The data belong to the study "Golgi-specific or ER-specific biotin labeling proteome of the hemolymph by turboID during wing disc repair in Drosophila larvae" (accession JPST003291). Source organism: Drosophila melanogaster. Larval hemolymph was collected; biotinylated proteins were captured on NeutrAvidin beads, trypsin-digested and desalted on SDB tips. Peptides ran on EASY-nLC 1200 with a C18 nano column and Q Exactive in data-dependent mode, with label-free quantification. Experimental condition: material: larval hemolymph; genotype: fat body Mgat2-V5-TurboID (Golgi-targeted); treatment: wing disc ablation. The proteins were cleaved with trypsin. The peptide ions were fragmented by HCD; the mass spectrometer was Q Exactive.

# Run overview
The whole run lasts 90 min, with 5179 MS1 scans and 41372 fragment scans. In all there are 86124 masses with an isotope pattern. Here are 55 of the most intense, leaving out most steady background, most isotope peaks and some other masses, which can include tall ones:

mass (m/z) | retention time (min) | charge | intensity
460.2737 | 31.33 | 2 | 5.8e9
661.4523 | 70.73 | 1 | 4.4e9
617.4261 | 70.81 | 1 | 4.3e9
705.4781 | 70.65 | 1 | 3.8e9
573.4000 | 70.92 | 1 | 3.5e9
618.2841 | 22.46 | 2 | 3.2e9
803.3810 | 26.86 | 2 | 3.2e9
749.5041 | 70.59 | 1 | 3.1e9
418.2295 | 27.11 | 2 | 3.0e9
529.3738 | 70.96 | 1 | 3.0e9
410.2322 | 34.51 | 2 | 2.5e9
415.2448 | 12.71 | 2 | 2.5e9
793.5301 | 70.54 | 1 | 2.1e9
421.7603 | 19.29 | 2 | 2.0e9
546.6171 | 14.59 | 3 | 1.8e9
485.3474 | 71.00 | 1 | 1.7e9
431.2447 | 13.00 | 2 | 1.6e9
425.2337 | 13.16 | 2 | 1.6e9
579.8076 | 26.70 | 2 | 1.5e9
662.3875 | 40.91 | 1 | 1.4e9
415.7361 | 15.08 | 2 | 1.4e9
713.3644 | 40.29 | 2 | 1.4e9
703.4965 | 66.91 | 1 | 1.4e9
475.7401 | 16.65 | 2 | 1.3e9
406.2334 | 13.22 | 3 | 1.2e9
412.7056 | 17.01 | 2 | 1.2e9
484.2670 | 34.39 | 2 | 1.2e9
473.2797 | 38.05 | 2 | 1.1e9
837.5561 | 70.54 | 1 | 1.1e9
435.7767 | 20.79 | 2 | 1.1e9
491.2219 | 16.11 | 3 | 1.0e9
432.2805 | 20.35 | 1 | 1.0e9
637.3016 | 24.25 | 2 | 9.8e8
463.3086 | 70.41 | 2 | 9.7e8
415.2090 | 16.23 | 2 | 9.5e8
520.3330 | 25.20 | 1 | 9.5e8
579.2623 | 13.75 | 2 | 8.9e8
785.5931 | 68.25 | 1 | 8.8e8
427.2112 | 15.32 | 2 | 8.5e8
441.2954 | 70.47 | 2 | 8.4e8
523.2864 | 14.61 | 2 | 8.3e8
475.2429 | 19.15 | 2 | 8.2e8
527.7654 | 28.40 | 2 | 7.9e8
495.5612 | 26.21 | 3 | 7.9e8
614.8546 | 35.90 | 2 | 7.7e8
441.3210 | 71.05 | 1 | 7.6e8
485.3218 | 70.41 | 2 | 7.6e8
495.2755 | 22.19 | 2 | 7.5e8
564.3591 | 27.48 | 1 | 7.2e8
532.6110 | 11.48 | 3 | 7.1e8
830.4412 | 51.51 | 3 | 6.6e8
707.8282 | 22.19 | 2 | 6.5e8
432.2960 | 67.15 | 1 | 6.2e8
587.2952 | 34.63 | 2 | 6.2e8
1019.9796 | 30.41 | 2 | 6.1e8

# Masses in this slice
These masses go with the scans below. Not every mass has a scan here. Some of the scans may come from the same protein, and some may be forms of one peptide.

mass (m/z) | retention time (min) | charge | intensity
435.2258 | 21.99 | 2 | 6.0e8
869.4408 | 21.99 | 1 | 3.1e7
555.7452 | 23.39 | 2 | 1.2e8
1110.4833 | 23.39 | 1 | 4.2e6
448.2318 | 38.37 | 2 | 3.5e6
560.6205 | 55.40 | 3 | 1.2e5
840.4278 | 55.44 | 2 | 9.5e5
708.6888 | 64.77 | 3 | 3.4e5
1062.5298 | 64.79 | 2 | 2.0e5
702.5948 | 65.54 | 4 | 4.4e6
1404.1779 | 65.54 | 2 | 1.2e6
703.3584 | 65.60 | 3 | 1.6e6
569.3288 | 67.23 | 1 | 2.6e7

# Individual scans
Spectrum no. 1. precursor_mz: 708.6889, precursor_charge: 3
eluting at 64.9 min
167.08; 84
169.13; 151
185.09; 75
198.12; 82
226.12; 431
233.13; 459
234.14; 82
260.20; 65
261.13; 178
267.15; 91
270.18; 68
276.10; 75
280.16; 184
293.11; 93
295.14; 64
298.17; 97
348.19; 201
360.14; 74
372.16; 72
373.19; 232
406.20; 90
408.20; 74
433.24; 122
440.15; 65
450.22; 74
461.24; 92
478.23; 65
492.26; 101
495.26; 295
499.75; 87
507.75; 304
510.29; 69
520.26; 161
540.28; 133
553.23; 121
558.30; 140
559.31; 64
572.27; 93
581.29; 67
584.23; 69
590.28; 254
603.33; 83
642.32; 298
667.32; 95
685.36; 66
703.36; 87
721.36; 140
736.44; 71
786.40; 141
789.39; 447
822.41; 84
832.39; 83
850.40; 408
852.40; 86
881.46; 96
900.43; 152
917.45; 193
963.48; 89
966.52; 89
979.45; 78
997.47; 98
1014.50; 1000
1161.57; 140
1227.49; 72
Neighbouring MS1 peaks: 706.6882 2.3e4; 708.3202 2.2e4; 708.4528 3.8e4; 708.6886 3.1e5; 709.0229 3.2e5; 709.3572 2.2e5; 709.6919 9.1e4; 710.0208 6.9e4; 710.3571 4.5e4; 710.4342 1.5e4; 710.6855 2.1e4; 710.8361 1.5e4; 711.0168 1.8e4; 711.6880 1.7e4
Sequence: M[+15.9949]LPSIYEIFPQFFFNSK (confidence 99%)
Peak assignments:
167.08; 84 internal PS-H2O
169.13; 151 unassigned
185.09; 75 internal PS
198.12; 82 internal PQ-CO
226.12; 431 internal PQ
233.13; 459 a2
234.14; 82 y2
260.20; 65 unassigned
261.13; 178 b2
267.15; 91 internal FF-CO
270.18; 68 unassigned
276.10; 75 unassigned
280.16; 184 internal LPS-H2O
293.11; 93 internal YE
295.14; 64 internal FF
298.17; 97 internal LPS
348.19; 201 y3
360.14; 74 unassigned
372.16; 72 unassigned
373.19; 232 internal FPQ
406.20; 90 internal IYE
408.20; 74 unassigned
433.24; 122 unassigned
440.15; 65 unassigned
450.22; 74 y7-H2O++
461.24; 92 internal PSIY
478.23; 65 y4-NH3
492.26; 101 unassigned
495.26; 295 y4
499.75; 87 unassigned
507.75; 304 y8++
510.29; 69 unassigned
520.26; 161 internal FPQF
540.28; 133 b5-H2O
553.23; 121 unassigned
558.30; 140 b5
559.31; 64 unassigned
572.27; 93 unassigned
581.29; 67 y9++
584.23; 69 unassigned
590.28; 254 internal PSIYE
603.33; 83 unassigned
642.32; 298 y5
667.32; 95 unassigned
685.36; 66 unassigned
703.36; 87 internal PSIYEI
721.36; 140 b6
736.44; 71 unassigned
786.40; 141 b7-CH4SO
789.39; 447 y6
822.41; 84 a7
832.39; 83 b7-H2O
850.40; 408 b7
852.40; 86 unassigned
881.46; 96 unassigned
900.43; 152 y7-NH3
917.45; 193 y7
963.48; 89 b8
966.52; 89 unassigned
979.45; 78 unassigned
997.47; 98 y8-NH3
1014.50; 1000 y8
1161.57; 140 y9
1227.49; 72 unassigned

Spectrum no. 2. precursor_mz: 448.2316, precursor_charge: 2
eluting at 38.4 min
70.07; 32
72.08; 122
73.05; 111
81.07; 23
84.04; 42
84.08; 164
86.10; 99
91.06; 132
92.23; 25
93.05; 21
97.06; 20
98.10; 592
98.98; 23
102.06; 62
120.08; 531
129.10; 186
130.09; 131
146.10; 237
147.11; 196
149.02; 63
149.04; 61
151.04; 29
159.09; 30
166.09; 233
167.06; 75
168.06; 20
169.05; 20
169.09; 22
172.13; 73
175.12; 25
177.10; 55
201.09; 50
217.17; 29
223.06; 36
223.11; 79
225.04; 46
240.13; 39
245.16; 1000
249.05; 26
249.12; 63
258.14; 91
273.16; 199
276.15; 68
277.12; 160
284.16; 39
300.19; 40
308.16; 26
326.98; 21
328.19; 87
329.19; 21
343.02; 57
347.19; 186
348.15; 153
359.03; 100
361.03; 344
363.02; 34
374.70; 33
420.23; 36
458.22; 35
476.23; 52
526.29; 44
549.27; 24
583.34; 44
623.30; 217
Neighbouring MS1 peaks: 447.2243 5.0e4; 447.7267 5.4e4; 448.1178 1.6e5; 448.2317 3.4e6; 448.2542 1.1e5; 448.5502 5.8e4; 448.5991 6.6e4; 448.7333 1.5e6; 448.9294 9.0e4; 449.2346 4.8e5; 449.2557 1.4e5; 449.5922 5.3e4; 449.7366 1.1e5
Sequence: [+26.0157]-FVFEAEK (confidence 85%)
Peak assignments:
70.07; 32 unassigned
72.08; 122 immonium V
73.05; 111 unassigned
81.07; 23 unassigned
84.04; 42 immonium E-H2O
84.08; 164 immonium K-NH3
86.10; 99 unassigned
91.06; 132 unassigned
92.23; 25 unassigned
93.05; 21 unassigned
97.06; 20 unassigned
98.10; 592 unassigned
98.98; 23 unassigned
102.06; 62 immonium E
120.08; 531 immonium F
129.10; 186 y1-H2O
130.09; 131 y1-NH3
146.10; 237 a1
147.11; 196 y1
149.02; 63 unassigned
149.04; 61 unassigned
151.04; 29 unassigned
159.09; 30 unassigned
166.09; 233 unassigned
167.06; 75 unassigned
168.06; 20 unassigned
169.05; 20 unassigned
169.09; 22 unassigned
172.13; 73 unassigned
175.12; 25 unassigned
177.10; 55 unassigned
201.09; 50 internal EA
217.17; 29 unassigned
223.06; 36 unassigned
223.11; 79 unassigned
225.04; 46 unassigned
240.13; 39 unassigned
245.16; 1000 a2
249.05; 26 unassigned
249.12; 63 internal FE-CO
258.14; 91 y2-H2O
273.16; 199 b2
276.15; 68 y2
277.12; 160 internal FE
284.16; 39 unassigned
300.19; 40 unassigned
308.16; 26 unassigned
326.98; 21 unassigned
328.19; 87 unassigned
329.19; 21 unassigned
343.02; 57 unassigned
347.19; 186 y3
348.15; 153 internal FEA
359.03; 100 unassigned
361.03; 344 unassigned
363.02; 34 unassigned
374.70; 33 unassigned
420.23; 36 b3
458.22; 35 y4-H2O
476.23; 52 y4
526.29; 44 unassigned
549.27; 24 b4
583.34; 44 unassigned
623.30; 217 y5

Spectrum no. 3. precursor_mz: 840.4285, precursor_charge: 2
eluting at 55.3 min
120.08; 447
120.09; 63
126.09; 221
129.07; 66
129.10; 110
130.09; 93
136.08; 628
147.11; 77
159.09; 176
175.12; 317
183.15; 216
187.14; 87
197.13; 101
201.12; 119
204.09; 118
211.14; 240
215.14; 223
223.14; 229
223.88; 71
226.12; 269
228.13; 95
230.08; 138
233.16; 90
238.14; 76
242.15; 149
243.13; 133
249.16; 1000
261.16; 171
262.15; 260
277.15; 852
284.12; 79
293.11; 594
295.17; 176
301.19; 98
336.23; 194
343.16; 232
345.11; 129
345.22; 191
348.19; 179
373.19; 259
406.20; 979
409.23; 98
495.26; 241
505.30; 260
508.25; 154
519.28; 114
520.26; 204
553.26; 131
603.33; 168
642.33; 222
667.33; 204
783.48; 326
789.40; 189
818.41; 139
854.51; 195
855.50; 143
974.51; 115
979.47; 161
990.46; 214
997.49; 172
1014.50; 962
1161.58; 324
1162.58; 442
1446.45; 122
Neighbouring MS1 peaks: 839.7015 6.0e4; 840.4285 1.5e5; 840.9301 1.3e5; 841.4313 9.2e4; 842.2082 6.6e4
Against scan 1, this peptide measures about 444.20 Da lighter. Shared peaks include that scan's y3, y4, y5, y6, y8 and y9. Shifted by that mass: that scan's b6 to 277.15 (b2 here), b7 to 406.20 (b3 here), b8 to 519.28 (b4 here).
Sequence: IYEIFPQFFFNSK (confidence 99%)
Peak assignments:
120.08; 447 immonium F
120.09; 63 unassigned
126.09; 221 unassigned
129.07; 66 unassigned
129.10; 110 y1-H2O
130.09; 93 y1-NH3
136.08; 628 immonium Y
147.11; 77 y1
159.09; 176 unassigned
175.12; 317 unassigned
183.15; 216 unassigned
187.14; 87 unassigned
197.13; 101 unassigned
201.12; 119 unassigned
204.09; 118 unassigned
211.14; 240 unassigned
215.14; 223 internal EI-CO
223.14; 229 unassigned
223.88; 71 unassigned
226.12; 269 internal PQ
228.13; 95 unassigned
230.08; 138 unassigned
233.16; 90 internal IF-CO
238.14; 76 unassigned
242.15; 149 unassigned
243.13; 133 internal EI
249.16; 1000 a2
261.16; 171 internal IF
262.15; 260 unassigned
277.15; 852 b2
284.12; 79 unassigned
293.11; 594 internal YE
295.17; 176 unassigned
301.19; 98 unassigned
336.23; 194 unassigned
343.16; 232 unassigned
345.11; 129 unassigned
345.22; 191 unassigned
348.19; 179 y3
373.19; 259 internal FPQ
406.20; 979 b3
409.23; 98 unassigned
495.26; 241 y4
505.30; 260 unassigned
508.25; 154 unassigned
519.28; 114 b4
520.26; 204 internal FPQF
553.26; 131 internal YEIF
603.33; 168 unassigned
642.33; 222 y5
667.33; 204 unassigned
783.48; 326 unassigned
789.40; 189 y6
818.41; 139 unassigned
854.51; 195 unassigned
855.50; 143 unassigned
974.51; 115 unassigned
979.47; 161 unassigned
990.46; 214 unassigned
997.49; 172 y8-NH3
1014.50; 962 y8
1161.58; 324 y9
1162.58; 442 y9 iso1
1446.45; 122 unassigned

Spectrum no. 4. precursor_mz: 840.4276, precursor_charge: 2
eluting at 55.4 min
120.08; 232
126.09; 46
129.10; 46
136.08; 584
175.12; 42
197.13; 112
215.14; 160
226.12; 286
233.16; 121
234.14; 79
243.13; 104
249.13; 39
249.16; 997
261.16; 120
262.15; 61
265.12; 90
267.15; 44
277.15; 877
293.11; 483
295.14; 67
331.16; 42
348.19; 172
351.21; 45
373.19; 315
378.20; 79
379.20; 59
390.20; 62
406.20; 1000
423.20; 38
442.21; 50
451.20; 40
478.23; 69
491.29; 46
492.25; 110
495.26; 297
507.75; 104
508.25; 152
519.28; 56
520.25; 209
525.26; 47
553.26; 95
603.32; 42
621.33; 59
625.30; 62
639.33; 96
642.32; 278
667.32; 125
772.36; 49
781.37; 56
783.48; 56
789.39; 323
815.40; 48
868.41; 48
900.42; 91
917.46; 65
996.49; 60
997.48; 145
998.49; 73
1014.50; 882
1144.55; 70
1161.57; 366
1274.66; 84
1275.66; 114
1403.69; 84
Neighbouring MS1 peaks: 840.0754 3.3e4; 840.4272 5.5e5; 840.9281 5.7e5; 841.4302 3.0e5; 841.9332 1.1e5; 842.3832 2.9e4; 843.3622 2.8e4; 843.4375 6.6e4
Same precursor as scan 3 and at about the same time. The peaks in common include scan 3's b3, b4, y3, y4, y5, y6, y8 and y9.
Sequence: IYEIFPQFFFNSK (confidence 99%)
Peak assignments:
120.08; 232 immonium F
126.09; 46 unassigned
129.10; 46 y1-H2O
136.08; 584 immonium Y
175.12; 42 unassigned
197.13; 112 unassigned
215.14; 160 internal EI-CO
226.12; 286 internal PQ
233.16; 121 internal IF-CO
234.14; 79 y2
243.13; 104 internal EI
249.13; 39 unassigned
249.16; 997 a2
261.16; 120 internal IF
262.15; 61 unassigned
265.12; 90 internal YE-CO
267.15; 44 internal FF-CO
277.15; 877 b2
293.11; 483 internal YE
295.14; 67 internal FF
331.16; 42 y3-NH3
348.19; 172 y3
351.21; 45 unassigned
373.19; 315 internal FPQ
378.20; 79 a3
379.20; 59 unassigned
390.20; 62 internal EIF
406.20; 1000 b3
423.20; 38 internal QFF
442.21; 50 internal FFF
451.20; 40 unassigned
478.23; 69 y4-NH3
491.29; 46 a4
492.25; 110 unassigned
495.26; 297 y4
507.75; 104 y8++
508.25; 152 unassigned
519.28; 56 b4
520.25; 209 internal FPQF
525.26; 47 unassigned
553.26; 95 internal YEIF
603.32; 42 unassigned
621.33; 59 unassigned
625.30; 62 y5-NH3
639.33; 96 unassigned
642.32; 278 y5
667.32; 125 internal PQFFF
772.36; 49 y6-NH3
781.37; 56 internal PQFFFN
783.48; 56 unassigned
789.39; 323 y6
815.40; 48 unassigned
868.41; 48 unassigned
900.42; 91 y7-NH3
917.46; 65 y7
996.49; 60 y8-H2O
997.48; 145 y8-NH3
998.49; 73 unassigned
1014.50; 882 y8
1144.55; 70 y9-NH3
1161.57; 366 y9
1274.66; 84 y10
1275.66; 114 y10 iso1
1403.69; 84 y11

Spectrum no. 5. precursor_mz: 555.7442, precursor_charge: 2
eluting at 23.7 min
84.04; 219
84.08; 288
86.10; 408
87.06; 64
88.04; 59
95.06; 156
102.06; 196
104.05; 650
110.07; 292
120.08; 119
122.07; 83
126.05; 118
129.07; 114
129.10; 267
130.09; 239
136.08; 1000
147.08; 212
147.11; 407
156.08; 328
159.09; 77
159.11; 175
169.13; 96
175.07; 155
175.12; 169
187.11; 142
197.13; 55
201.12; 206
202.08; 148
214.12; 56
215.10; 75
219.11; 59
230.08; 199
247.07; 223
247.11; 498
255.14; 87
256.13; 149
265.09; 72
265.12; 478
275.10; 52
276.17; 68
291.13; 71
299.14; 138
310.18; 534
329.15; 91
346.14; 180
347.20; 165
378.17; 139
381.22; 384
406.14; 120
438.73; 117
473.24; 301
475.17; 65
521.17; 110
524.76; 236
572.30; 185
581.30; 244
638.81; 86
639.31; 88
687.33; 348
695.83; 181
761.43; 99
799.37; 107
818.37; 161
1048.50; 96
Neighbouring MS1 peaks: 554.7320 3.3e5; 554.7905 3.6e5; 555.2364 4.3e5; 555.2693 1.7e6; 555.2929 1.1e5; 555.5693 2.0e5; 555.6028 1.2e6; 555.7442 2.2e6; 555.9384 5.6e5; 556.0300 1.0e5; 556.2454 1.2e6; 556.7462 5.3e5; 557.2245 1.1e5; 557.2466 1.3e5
Sequence: EYMDVYYK (confidence 99%)
Peak assignments:
84.04; 219 immonium E-H2O
84.08; 288 immonium K-NH3
86.10; 408 unassigned
87.06; 64 unassigned
88.04; 59 immonium D
95.06; 156 unassigned
102.06; 196 a1
104.05; 650 immonium M
110.07; 292 unassigned
120.08; 119 unassigned
122.07; 83 unassigned
126.05; 118 unassigned
129.07; 114 unassigned
129.10; 267 y1-H2O
130.09; 239 y1-NH3
136.08; 1000 immonium Y
147.08; 212 unassigned
147.11; 407 y1
156.08; 328 unassigned
159.09; 77 unassigned
159.11; 175 unassigned
169.13; 96 unassigned
175.07; 155 unassigned
175.12; 169 unassigned
187.11; 142 unassigned
197.13; 55 unassigned
201.12; 206 unassigned
202.08; 148 unassigned
214.12; 56 unassigned
215.10; 75 unassigned
219.11; 59 unassigned
230.08; 199 unassigned
247.07; 223 unassigned
247.11; 498 unassigned
255.14; 87 unassigned
256.13; 149 unassigned
265.09; 72 unassigned
265.12; 478 a2
275.10; 52 b2-H2O
276.17; 68 unassigned
291.13; 71 unassigned
299.14; 138 unassigned
310.18; 534 y2
329.15; 91 unassigned
346.14; 180 internal MDV
347.20; 165 unassigned
378.17; 139 internal DVY
381.22; 384 unassigned
406.14; 120 b3-H2O
438.73; 117 unassigned
473.24; 301 y3
475.17; 65 unassigned
521.17; 110 b4-H2O
524.76; 236 unassigned
572.30; 185 y4
581.30; 244 unassigned
638.81; 86 unassigned
639.31; 88 unassigned
687.33; 348 y5
695.83; 181 unassigned
761.43; 99 unassigned
799.37; 107 unassigned
818.37; 161 y6
1048.50; 96 unassigned

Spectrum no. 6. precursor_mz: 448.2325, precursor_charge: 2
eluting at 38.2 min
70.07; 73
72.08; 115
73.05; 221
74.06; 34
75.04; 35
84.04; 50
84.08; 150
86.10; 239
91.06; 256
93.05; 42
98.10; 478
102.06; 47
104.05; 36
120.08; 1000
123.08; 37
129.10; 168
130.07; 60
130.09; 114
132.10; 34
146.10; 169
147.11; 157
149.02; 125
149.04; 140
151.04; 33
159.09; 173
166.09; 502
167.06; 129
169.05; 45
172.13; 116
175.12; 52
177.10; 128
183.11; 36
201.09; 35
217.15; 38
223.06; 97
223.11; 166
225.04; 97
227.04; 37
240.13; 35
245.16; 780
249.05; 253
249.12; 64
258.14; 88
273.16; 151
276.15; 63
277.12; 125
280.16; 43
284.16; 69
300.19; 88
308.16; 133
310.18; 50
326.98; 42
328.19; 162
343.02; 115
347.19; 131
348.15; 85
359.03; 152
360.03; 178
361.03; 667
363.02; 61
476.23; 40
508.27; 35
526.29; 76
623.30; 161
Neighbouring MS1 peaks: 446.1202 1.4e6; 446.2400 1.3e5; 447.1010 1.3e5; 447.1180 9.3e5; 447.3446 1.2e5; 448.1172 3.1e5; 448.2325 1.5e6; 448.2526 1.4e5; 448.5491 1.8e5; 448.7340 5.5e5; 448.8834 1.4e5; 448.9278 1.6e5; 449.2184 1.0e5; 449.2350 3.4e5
The same precursor as scan 2 and at about the same time. Shared peaks include that scan's b2, y1, y2, y3, y4 and y5.
Sequence: [+26.0157]-FVFEAEK (confidence 65%)
Peak assignments:
70.07; 73 unassigned
72.08; 115 immonium V
73.05; 221 unassigned
74.06; 34 unassigned
75.04; 35 unassigned
84.04; 50 immonium E-H2O
84.08; 150 immonium K-NH3
86.10; 239 unassigned
91.06; 256 unassigned
93.05; 42 unassigned
98.10; 478 unassigned
102.06; 47 immonium E
104.05; 36 unassigned
120.08; 1000 immonium F
123.08; 37 unassigned
129.10; 168 y1-H2O
130.07; 60 unassigned
130.09; 114 y1-NH3
132.10; 34 unassigned
146.10; 169 a1
147.11; 157 y1
149.02; 125 unassigned
149.04; 140 unassigned
151.04; 33 unassigned
159.09; 173 unassigned
166.09; 502 unassigned
167.06; 129 unassigned
169.05; 45 unassigned
172.13; 116 unassigned
175.12; 52 unassigned
177.10; 128 unassigned
183.11; 36 unassigned
201.09; 35 unassigned
217.15; 38 unassigned
223.06; 97 unassigned
223.11; 166 unassigned
225.04; 97 unassigned
227.04; 37 unassigned
240.13; 35 unassigned
245.16; 780 a2
249.05; 253 unassigned
249.12; 64 unassigned
258.14; 88 y2-H2O
273.16; 151 b2
276.15; 63 y2
277.12; 125 unassigned
280.16; 43 unassigned
284.16; 69 unassigned
300.19; 88 unassigned
308.16; 133 unassigned
310.18; 50 unassigned
326.98; 42 unassigned
328.19; 162 unassigned
343.02; 115 unassigned
347.19; 131 y3
348.15; 85 internal FEA
359.03; 152 unassigned
360.03; 178 unassigned
361.03; 667 unassigned
363.02; 61 unassigned
476.23; 40 y4
508.27; 35 unassigned
526.29; 76 unassigned
623.30; 161 y5

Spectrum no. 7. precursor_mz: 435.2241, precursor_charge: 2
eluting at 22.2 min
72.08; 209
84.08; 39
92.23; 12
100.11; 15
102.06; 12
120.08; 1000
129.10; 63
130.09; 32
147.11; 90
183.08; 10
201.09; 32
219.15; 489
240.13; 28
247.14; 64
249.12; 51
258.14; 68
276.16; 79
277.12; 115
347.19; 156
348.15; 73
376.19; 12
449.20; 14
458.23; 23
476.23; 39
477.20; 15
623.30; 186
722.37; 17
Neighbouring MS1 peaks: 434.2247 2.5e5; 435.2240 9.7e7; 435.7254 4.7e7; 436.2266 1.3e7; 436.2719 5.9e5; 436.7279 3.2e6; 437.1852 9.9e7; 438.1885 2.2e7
Relative to scan 2, this peptide measures about 26.01 Da lighter. The peaks in common include scan 2's y1, y2, y3, y4 and y5. Moved by the same mass: that scan's b2 to 247.14.
Sequence: FVFEAEK (confidence 99%)
Peak assignments:
72.08; 209 immonium V
84.08; 39 immonium K-NH3
92.23; 12 unassigned
100.11; 15 unassigned
102.06; 12 immonium E
120.08; 1000 immonium F
129.10; 63 y1-H2O
130.09; 32 y1-NH3
147.11; 90 y1
183.08; 10 internal EA-H2O
201.09; 32 internal EA
219.15; 489 a2
240.13; 28 unassigned
247.14; 64 b2
249.12; 51 internal FE-CO
258.14; 68 y2-H2O
276.16; 79 y2
277.12; 115 internal FE
347.19; 156 y3
348.15; 73 internal FEA
376.19; 12 internal VFE
449.20; 14 unassigned
458.23; 23 y4-H2O
476.23; 39 y4
477.20; 15 internal FEAE
623.30; 186 y5
722.37; 17 y6

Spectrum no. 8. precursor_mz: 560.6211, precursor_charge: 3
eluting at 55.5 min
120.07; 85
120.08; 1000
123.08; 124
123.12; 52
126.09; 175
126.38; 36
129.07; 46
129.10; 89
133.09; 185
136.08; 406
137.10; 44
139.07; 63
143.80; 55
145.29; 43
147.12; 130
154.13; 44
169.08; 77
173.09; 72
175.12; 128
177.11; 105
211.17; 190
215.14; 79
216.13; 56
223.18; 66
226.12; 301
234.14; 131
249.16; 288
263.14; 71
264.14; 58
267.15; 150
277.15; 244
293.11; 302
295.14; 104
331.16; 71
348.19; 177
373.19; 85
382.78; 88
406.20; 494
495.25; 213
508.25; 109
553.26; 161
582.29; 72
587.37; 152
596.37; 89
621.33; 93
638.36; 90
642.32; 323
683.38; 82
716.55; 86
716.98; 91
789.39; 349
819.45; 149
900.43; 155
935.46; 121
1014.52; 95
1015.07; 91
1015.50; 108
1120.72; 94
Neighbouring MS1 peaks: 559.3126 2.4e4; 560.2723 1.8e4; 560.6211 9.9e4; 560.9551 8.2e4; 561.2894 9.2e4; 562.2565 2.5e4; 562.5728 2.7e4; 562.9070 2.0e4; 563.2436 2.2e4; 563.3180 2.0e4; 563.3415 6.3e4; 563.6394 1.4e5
Same neutral mass as scan 4, at another charge and at about the same time. The peaks in common include scan 4's b2, b3, y2, y3, y4, y5 and y6.
Sequence: IYEIFPQFFFNSK (confidence 99%)
Peak assignments:
120.07; 85 unassigned
120.08; 1000 immonium F
123.08; 124 unassigned
123.12; 52 unassigned
126.09; 175 unassigned
126.38; 36 unassigned
129.07; 46 unassigned
129.10; 89 y1-H2O
133.09; 185 unassigned
136.08; 406 immonium Y
137.10; 44 unassigned
139.07; 63 unassigned
143.80; 55 unassigned
145.29; 43 unassigned
147.12; 130 unassigned
154.13; 44 unassigned
169.08; 77 unassigned
173.09; 72 unassigned
175.12; 128 unassigned
177.11; 105 unassigned
211.17; 190 unassigned
215.14; 79 unassigned
216.13; 56 y2-H2O
223.18; 66 unassigned
226.12; 301 internal PQ
234.14; 131 y2
249.16; 288 a2
263.14; 71 unassigned
264.14; 58 unassigned
267.15; 150 internal FF-CO
277.15; 244 b2
293.11; 302 internal YE
295.14; 104 internal FF
331.16; 71 y3-NH3
348.19; 177 y3
373.19; 85 internal FPQ
382.78; 88 unassigned
406.20; 494 b3
495.25; 213 y4
508.25; 109 unassigned
553.26; 161 internal YEIF
582.29; 72 unassigned
587.37; 152 unassigned
596.37; 89 unassigned
621.33; 93 unassigned
638.36; 90 unassigned
642.32; 323 y5
683.38; 82 unassigned
716.55; 86 unassigned
716.98; 91 unassigned
789.39; 349 y6
819.45; 149 unassigned
900.43; 155 y7-NH3
935.46; 121 unassigned
1014.52; 95 unassigned
1015.07; 91 unassigned
1015.50; 108 unassigned
1120.72; 94 unassigned

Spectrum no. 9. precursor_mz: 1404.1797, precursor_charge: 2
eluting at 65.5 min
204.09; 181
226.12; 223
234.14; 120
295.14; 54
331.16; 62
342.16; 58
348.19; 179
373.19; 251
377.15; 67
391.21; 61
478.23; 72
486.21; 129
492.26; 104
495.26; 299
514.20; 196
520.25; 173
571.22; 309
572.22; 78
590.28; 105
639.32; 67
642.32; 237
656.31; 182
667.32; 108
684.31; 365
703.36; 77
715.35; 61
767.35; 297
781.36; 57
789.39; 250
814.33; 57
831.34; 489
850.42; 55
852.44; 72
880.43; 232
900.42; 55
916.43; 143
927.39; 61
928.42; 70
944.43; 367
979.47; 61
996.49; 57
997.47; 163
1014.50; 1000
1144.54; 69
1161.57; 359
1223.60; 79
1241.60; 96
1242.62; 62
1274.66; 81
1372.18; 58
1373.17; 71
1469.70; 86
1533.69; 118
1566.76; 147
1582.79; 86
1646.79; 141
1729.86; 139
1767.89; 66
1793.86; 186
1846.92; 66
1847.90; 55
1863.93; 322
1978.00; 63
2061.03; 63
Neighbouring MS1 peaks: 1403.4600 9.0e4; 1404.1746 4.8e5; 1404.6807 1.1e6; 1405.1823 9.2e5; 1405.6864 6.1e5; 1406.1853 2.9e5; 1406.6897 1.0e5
Against scan 1, this peptide measures about 683.30 Da heavier. Shared peaks include that scan's y2, y3, y4, y5, y6, y8 and y9. Moved by the same mass: that scan's b2 to 944.43 (b8 here), b5 to 1241.60 (b11 here), b7 to 1533.69 (b13 here), b8 to 1646.79 (b14 here).
Sequence: NDFHGLM[+15.9949]LPSIYEIFPQFFFNSK (confidence 99%)
Peak assignments:
204.09; 181 unassigned
226.12; 223 internal PQ
234.14; 120 y2
295.14; 54 internal FF
331.16; 62 y3-NH3
342.16; 58 internal FHG
348.19; 179 y3
373.19; 251 internal FPQ
377.15; 67 b3
391.21; 61 unassigned
478.23; 72 y4-NH3
486.21; 129 a4
492.26; 104 unassigned
495.26; 299 y4
514.20; 196 b4
520.25; 173 internal FPQF
571.22; 309 b5
572.22; 78 unassigned
590.28; 105 internal PSIYE
639.32; 67 unassigned
642.32; 237 y5
656.31; 182 a6
667.32; 108 internal PQFFF
684.31; 365 b6
703.36; 77 internal PSIYEI
715.35; 61 unassigned
767.35; 297 b13++
781.36; 57 unassigned
789.39; 250 y6
814.33; 57 unassigned
831.34; 489 b7
850.42; 55 unassigned
852.44; 72 unassigned
880.43; 232 b8-CH4SO
900.42; 55 y7-NH3
916.43; 143 a8
927.39; 61 b8-NH3
928.42; 70 unassigned
944.43; 367 b8
979.47; 61 unassigned
996.49; 57 y8-H2O
997.47; 163 y8-NH3
1014.50; 1000 y8
1144.54; 69 y9-NH3
1161.57; 359 y9
1223.60; 79 b11-H2O
1241.60; 96 b11
1242.62; 62 unassigned
1274.66; 81 y10
1372.18; 58 p-CH4SO++
1373.17; 71 unassigned
1469.70; 86 b13-CH4SO
1533.69; 118 b13
1566.76; 147 y12
1582.79; 86 b14-CH4SO
1646.79; 141 b14
1729.86; 139 b15-CH4SO
1767.89; 66 unassigned
1793.86; 186 b15
1846.92; 66 unassigned
1847.90; 55 unassigned
1863.93; 322 y15
1978.00; 63 unassigned
2061.03; 63 unassigned

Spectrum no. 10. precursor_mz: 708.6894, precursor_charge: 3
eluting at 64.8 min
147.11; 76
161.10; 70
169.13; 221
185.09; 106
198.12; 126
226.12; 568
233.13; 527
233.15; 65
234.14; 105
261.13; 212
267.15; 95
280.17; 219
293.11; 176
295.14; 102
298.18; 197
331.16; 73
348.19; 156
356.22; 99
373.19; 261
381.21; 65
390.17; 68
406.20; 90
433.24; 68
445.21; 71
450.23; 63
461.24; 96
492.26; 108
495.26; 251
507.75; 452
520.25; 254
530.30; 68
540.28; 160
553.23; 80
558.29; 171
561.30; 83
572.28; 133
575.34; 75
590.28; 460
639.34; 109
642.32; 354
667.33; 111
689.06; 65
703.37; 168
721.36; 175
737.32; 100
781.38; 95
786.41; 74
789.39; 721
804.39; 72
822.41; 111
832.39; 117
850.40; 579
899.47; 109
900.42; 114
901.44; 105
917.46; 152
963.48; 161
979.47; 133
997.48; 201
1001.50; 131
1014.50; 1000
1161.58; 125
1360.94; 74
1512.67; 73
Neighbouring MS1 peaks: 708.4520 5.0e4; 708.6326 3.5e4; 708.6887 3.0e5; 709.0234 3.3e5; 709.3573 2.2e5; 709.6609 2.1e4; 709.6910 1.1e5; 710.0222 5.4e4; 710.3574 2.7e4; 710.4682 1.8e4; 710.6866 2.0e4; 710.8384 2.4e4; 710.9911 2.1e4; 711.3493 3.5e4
The same precursor as scan 1 and at about the same time. Shared peaks include scan 1's y3, y4, y5, y6, y7, y8, y8++ and y9.
Sequence: M[+15.9949]LPSIYEIFPQFFFNSK (confidence 99%)
Peak assignments:
147.11; 76 y1
161.10; 70 unassigned
169.13; 221 unassigned
185.09; 106 internal PS
198.12; 126 internal PQ-CO
226.12; 568 internal PQ
233.13; 527 a2
233.15; 65 unassigned
234.14; 105 y2
261.13; 212 b2
267.15; 95 internal FF-CO
280.17; 219 internal LPS-H2O
293.11; 176 internal YE
295.14; 102 internal FF
298.18; 197 internal LPS
331.16; 73 y3-NH3
348.19; 156 y3
356.22; 99 unassigned
373.19; 261 internal FPQ
381.21; 65 b4-CH4SO
390.17; 68 unassigned
406.20; 90 internal IYE
433.24; 68 unassigned
445.21; 71 b4
450.23; 63 y7-H2O++
461.24; 96 internal PSIY
492.26; 108 unassigned
495.26; 251 y4
507.75; 452 y8++
520.25; 254 internal FPQF
530.30; 68 a5
540.28; 160 b5-H2O
553.23; 80 unassigned
558.29; 171 b5
561.30; 83 unassigned
572.28; 133 y9-H2O++
575.34; 75 unassigned
590.28; 460 internal PSIYE
639.34; 109 unassigned
642.32; 354 y5
667.33; 111 unassigned
689.06; 65 unassigned
703.37; 168 internal PSIYEI
721.36; 175 b6
737.32; 100 unassigned
781.38; 95 unassigned
786.41; 74 unassigned
789.39; 721 y6
804.39; 72 unassigned
822.41; 111 a7
832.39; 117 b7-H2O
850.40; 579 b7
899.47; 109 unassigned
900.42; 114 y7-NH3
901.44; 105 unassigned
917.46; 152 y7
963.48; 161 b8
979.47; 133 unassigned
997.48; 201 y8-NH3
1001.50; 131 unassigned
1014.50; 1000 y8
1161.58; 125 y9
1360.94; 74 unassigned
1512.67; 73 unassigned

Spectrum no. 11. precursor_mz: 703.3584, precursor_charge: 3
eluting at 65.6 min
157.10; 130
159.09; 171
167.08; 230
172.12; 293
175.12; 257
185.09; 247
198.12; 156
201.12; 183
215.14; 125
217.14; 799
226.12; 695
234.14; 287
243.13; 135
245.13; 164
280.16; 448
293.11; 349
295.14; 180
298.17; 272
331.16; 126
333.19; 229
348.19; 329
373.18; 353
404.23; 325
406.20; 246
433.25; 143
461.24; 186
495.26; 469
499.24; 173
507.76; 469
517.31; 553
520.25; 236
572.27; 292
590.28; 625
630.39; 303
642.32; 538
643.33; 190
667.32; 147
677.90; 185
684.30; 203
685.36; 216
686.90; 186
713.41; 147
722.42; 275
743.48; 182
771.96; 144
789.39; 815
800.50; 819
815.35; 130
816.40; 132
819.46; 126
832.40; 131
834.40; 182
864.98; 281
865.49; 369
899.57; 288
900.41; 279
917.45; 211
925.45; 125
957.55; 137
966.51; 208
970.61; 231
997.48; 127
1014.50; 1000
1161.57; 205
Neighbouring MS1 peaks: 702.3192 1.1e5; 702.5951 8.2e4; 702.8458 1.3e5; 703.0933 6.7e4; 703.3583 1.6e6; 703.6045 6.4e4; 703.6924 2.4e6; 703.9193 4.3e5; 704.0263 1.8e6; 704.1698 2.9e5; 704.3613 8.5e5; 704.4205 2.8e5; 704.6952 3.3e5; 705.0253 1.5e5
Compared with scan 1, the neutral mass is about 15.99 Da lighter. Recurring here: that scan's y3, y4, y5, y6, y7, y8, y8++ and y9. Shifted by that mass: that scan's b2 to 245.13, b7 to 834.40.
Sequence: MLPSIYEIFPQFFFNSK (confidence 99%)
Peak assignments:
157.10; 130 unassigned
159.09; 171 unassigned
167.08; 230 unassigned
172.12; 293 unassigned
175.12; 257 unassigned
185.09; 247 unassigned
198.12; 156 unassigned
201.12; 183 unassigned
215.14; 125 unassigned
217.14; 799 a2
226.12; 695 unassigned
234.14; 287 y2
243.13; 135 unassigned
245.13; 164 b2
280.16; 448 internal LPS-H2O
293.11; 349 unassigned
295.14; 180 unassigned
298.17; 272 internal LPS
331.16; 126 y3-NH3
333.19; 229 unassigned
348.19; 329 y3
373.18; 353 internal FPQ
404.23; 325 unassigned
406.20; 246 internal IYE
433.25; 143 unassigned
461.24; 186 internal PSIY
495.26; 469 y4
499.24; 173 y8-NH3++
507.76; 469 y8++
517.31; 553 unassigned
520.25; 236 internal FPQF
572.27; 292 unassigned
590.28; 625 internal PSIYE
630.39; 303 unassigned
642.32; 538 y5
643.33; 190 unassigned
667.32; 147 internal PQFFF
677.90; 185 unassigned
684.30; 203 unassigned
685.36; 216 unassigned
686.90; 186 unassigned
713.41; 147 unassigned
722.42; 275 unassigned
743.48; 182 unassigned
771.96; 144 unassigned
789.39; 815 y6
800.50; 819 unassigned
815.35; 130 unassigned
816.40; 132 unassigned
819.46; 126 unassigned
832.40; 131 unassigned
834.40; 182 b7
864.98; 281 unassigned
865.49; 369 unassigned
899.57; 288 unassigned
900.41; 279 unassigned
917.45; 211 y7
925.45; 125 unassigned
957.55; 137 unassigned
966.51; 208 unassigned
970.61; 231 unassigned
997.48; 127 y8-NH3
1014.50; 1000 y8
1161.57; 205 y9

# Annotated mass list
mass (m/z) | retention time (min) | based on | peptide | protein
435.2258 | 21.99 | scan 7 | FVFEAEK | Lsp1beta
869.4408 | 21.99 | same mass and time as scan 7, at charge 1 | FVFEAEK | Lsp1beta
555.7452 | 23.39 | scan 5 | EYMDVYYK | Lsp1beta
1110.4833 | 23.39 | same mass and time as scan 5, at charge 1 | EYMDVYYK | Lsp1beta
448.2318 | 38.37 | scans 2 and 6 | [+26.0157]-FVFEAEK | Lsp1beta
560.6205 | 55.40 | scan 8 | IYEIFPQFFFNSK | Lsp1beta
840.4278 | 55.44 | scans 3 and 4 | IYEIFPQFFFNSK | Lsp1beta
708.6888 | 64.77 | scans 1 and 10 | M[+15.9949]LPSIYEIFPQFFFNSK | Lsp1beta
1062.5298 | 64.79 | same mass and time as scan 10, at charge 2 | M[+15.9949]LPSIYEIFPQFFFNSK | Lsp1beta
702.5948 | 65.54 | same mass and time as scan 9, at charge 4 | NDFHGLM[+15.9949]LPSIYEIFPQFFFNSK | Lsp1beta
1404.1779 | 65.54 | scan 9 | NDFHGLM[+15.9949]LPSIYEIFPQFFFNSK | Lsp1beta
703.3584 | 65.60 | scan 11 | MLPSIYEIFPQFFFNSK | Lsp1beta
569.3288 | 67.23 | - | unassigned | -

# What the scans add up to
- Scans 1, 2, 3, 4, 5, 7, 8, 9, 10 and 11: 5 peptides of Larval serum protein 1 beta chain (Lsp1beta, P11996). These scans cover residues 150-179 and 194-201 of its 789 residues. Scan 6 may belong here too.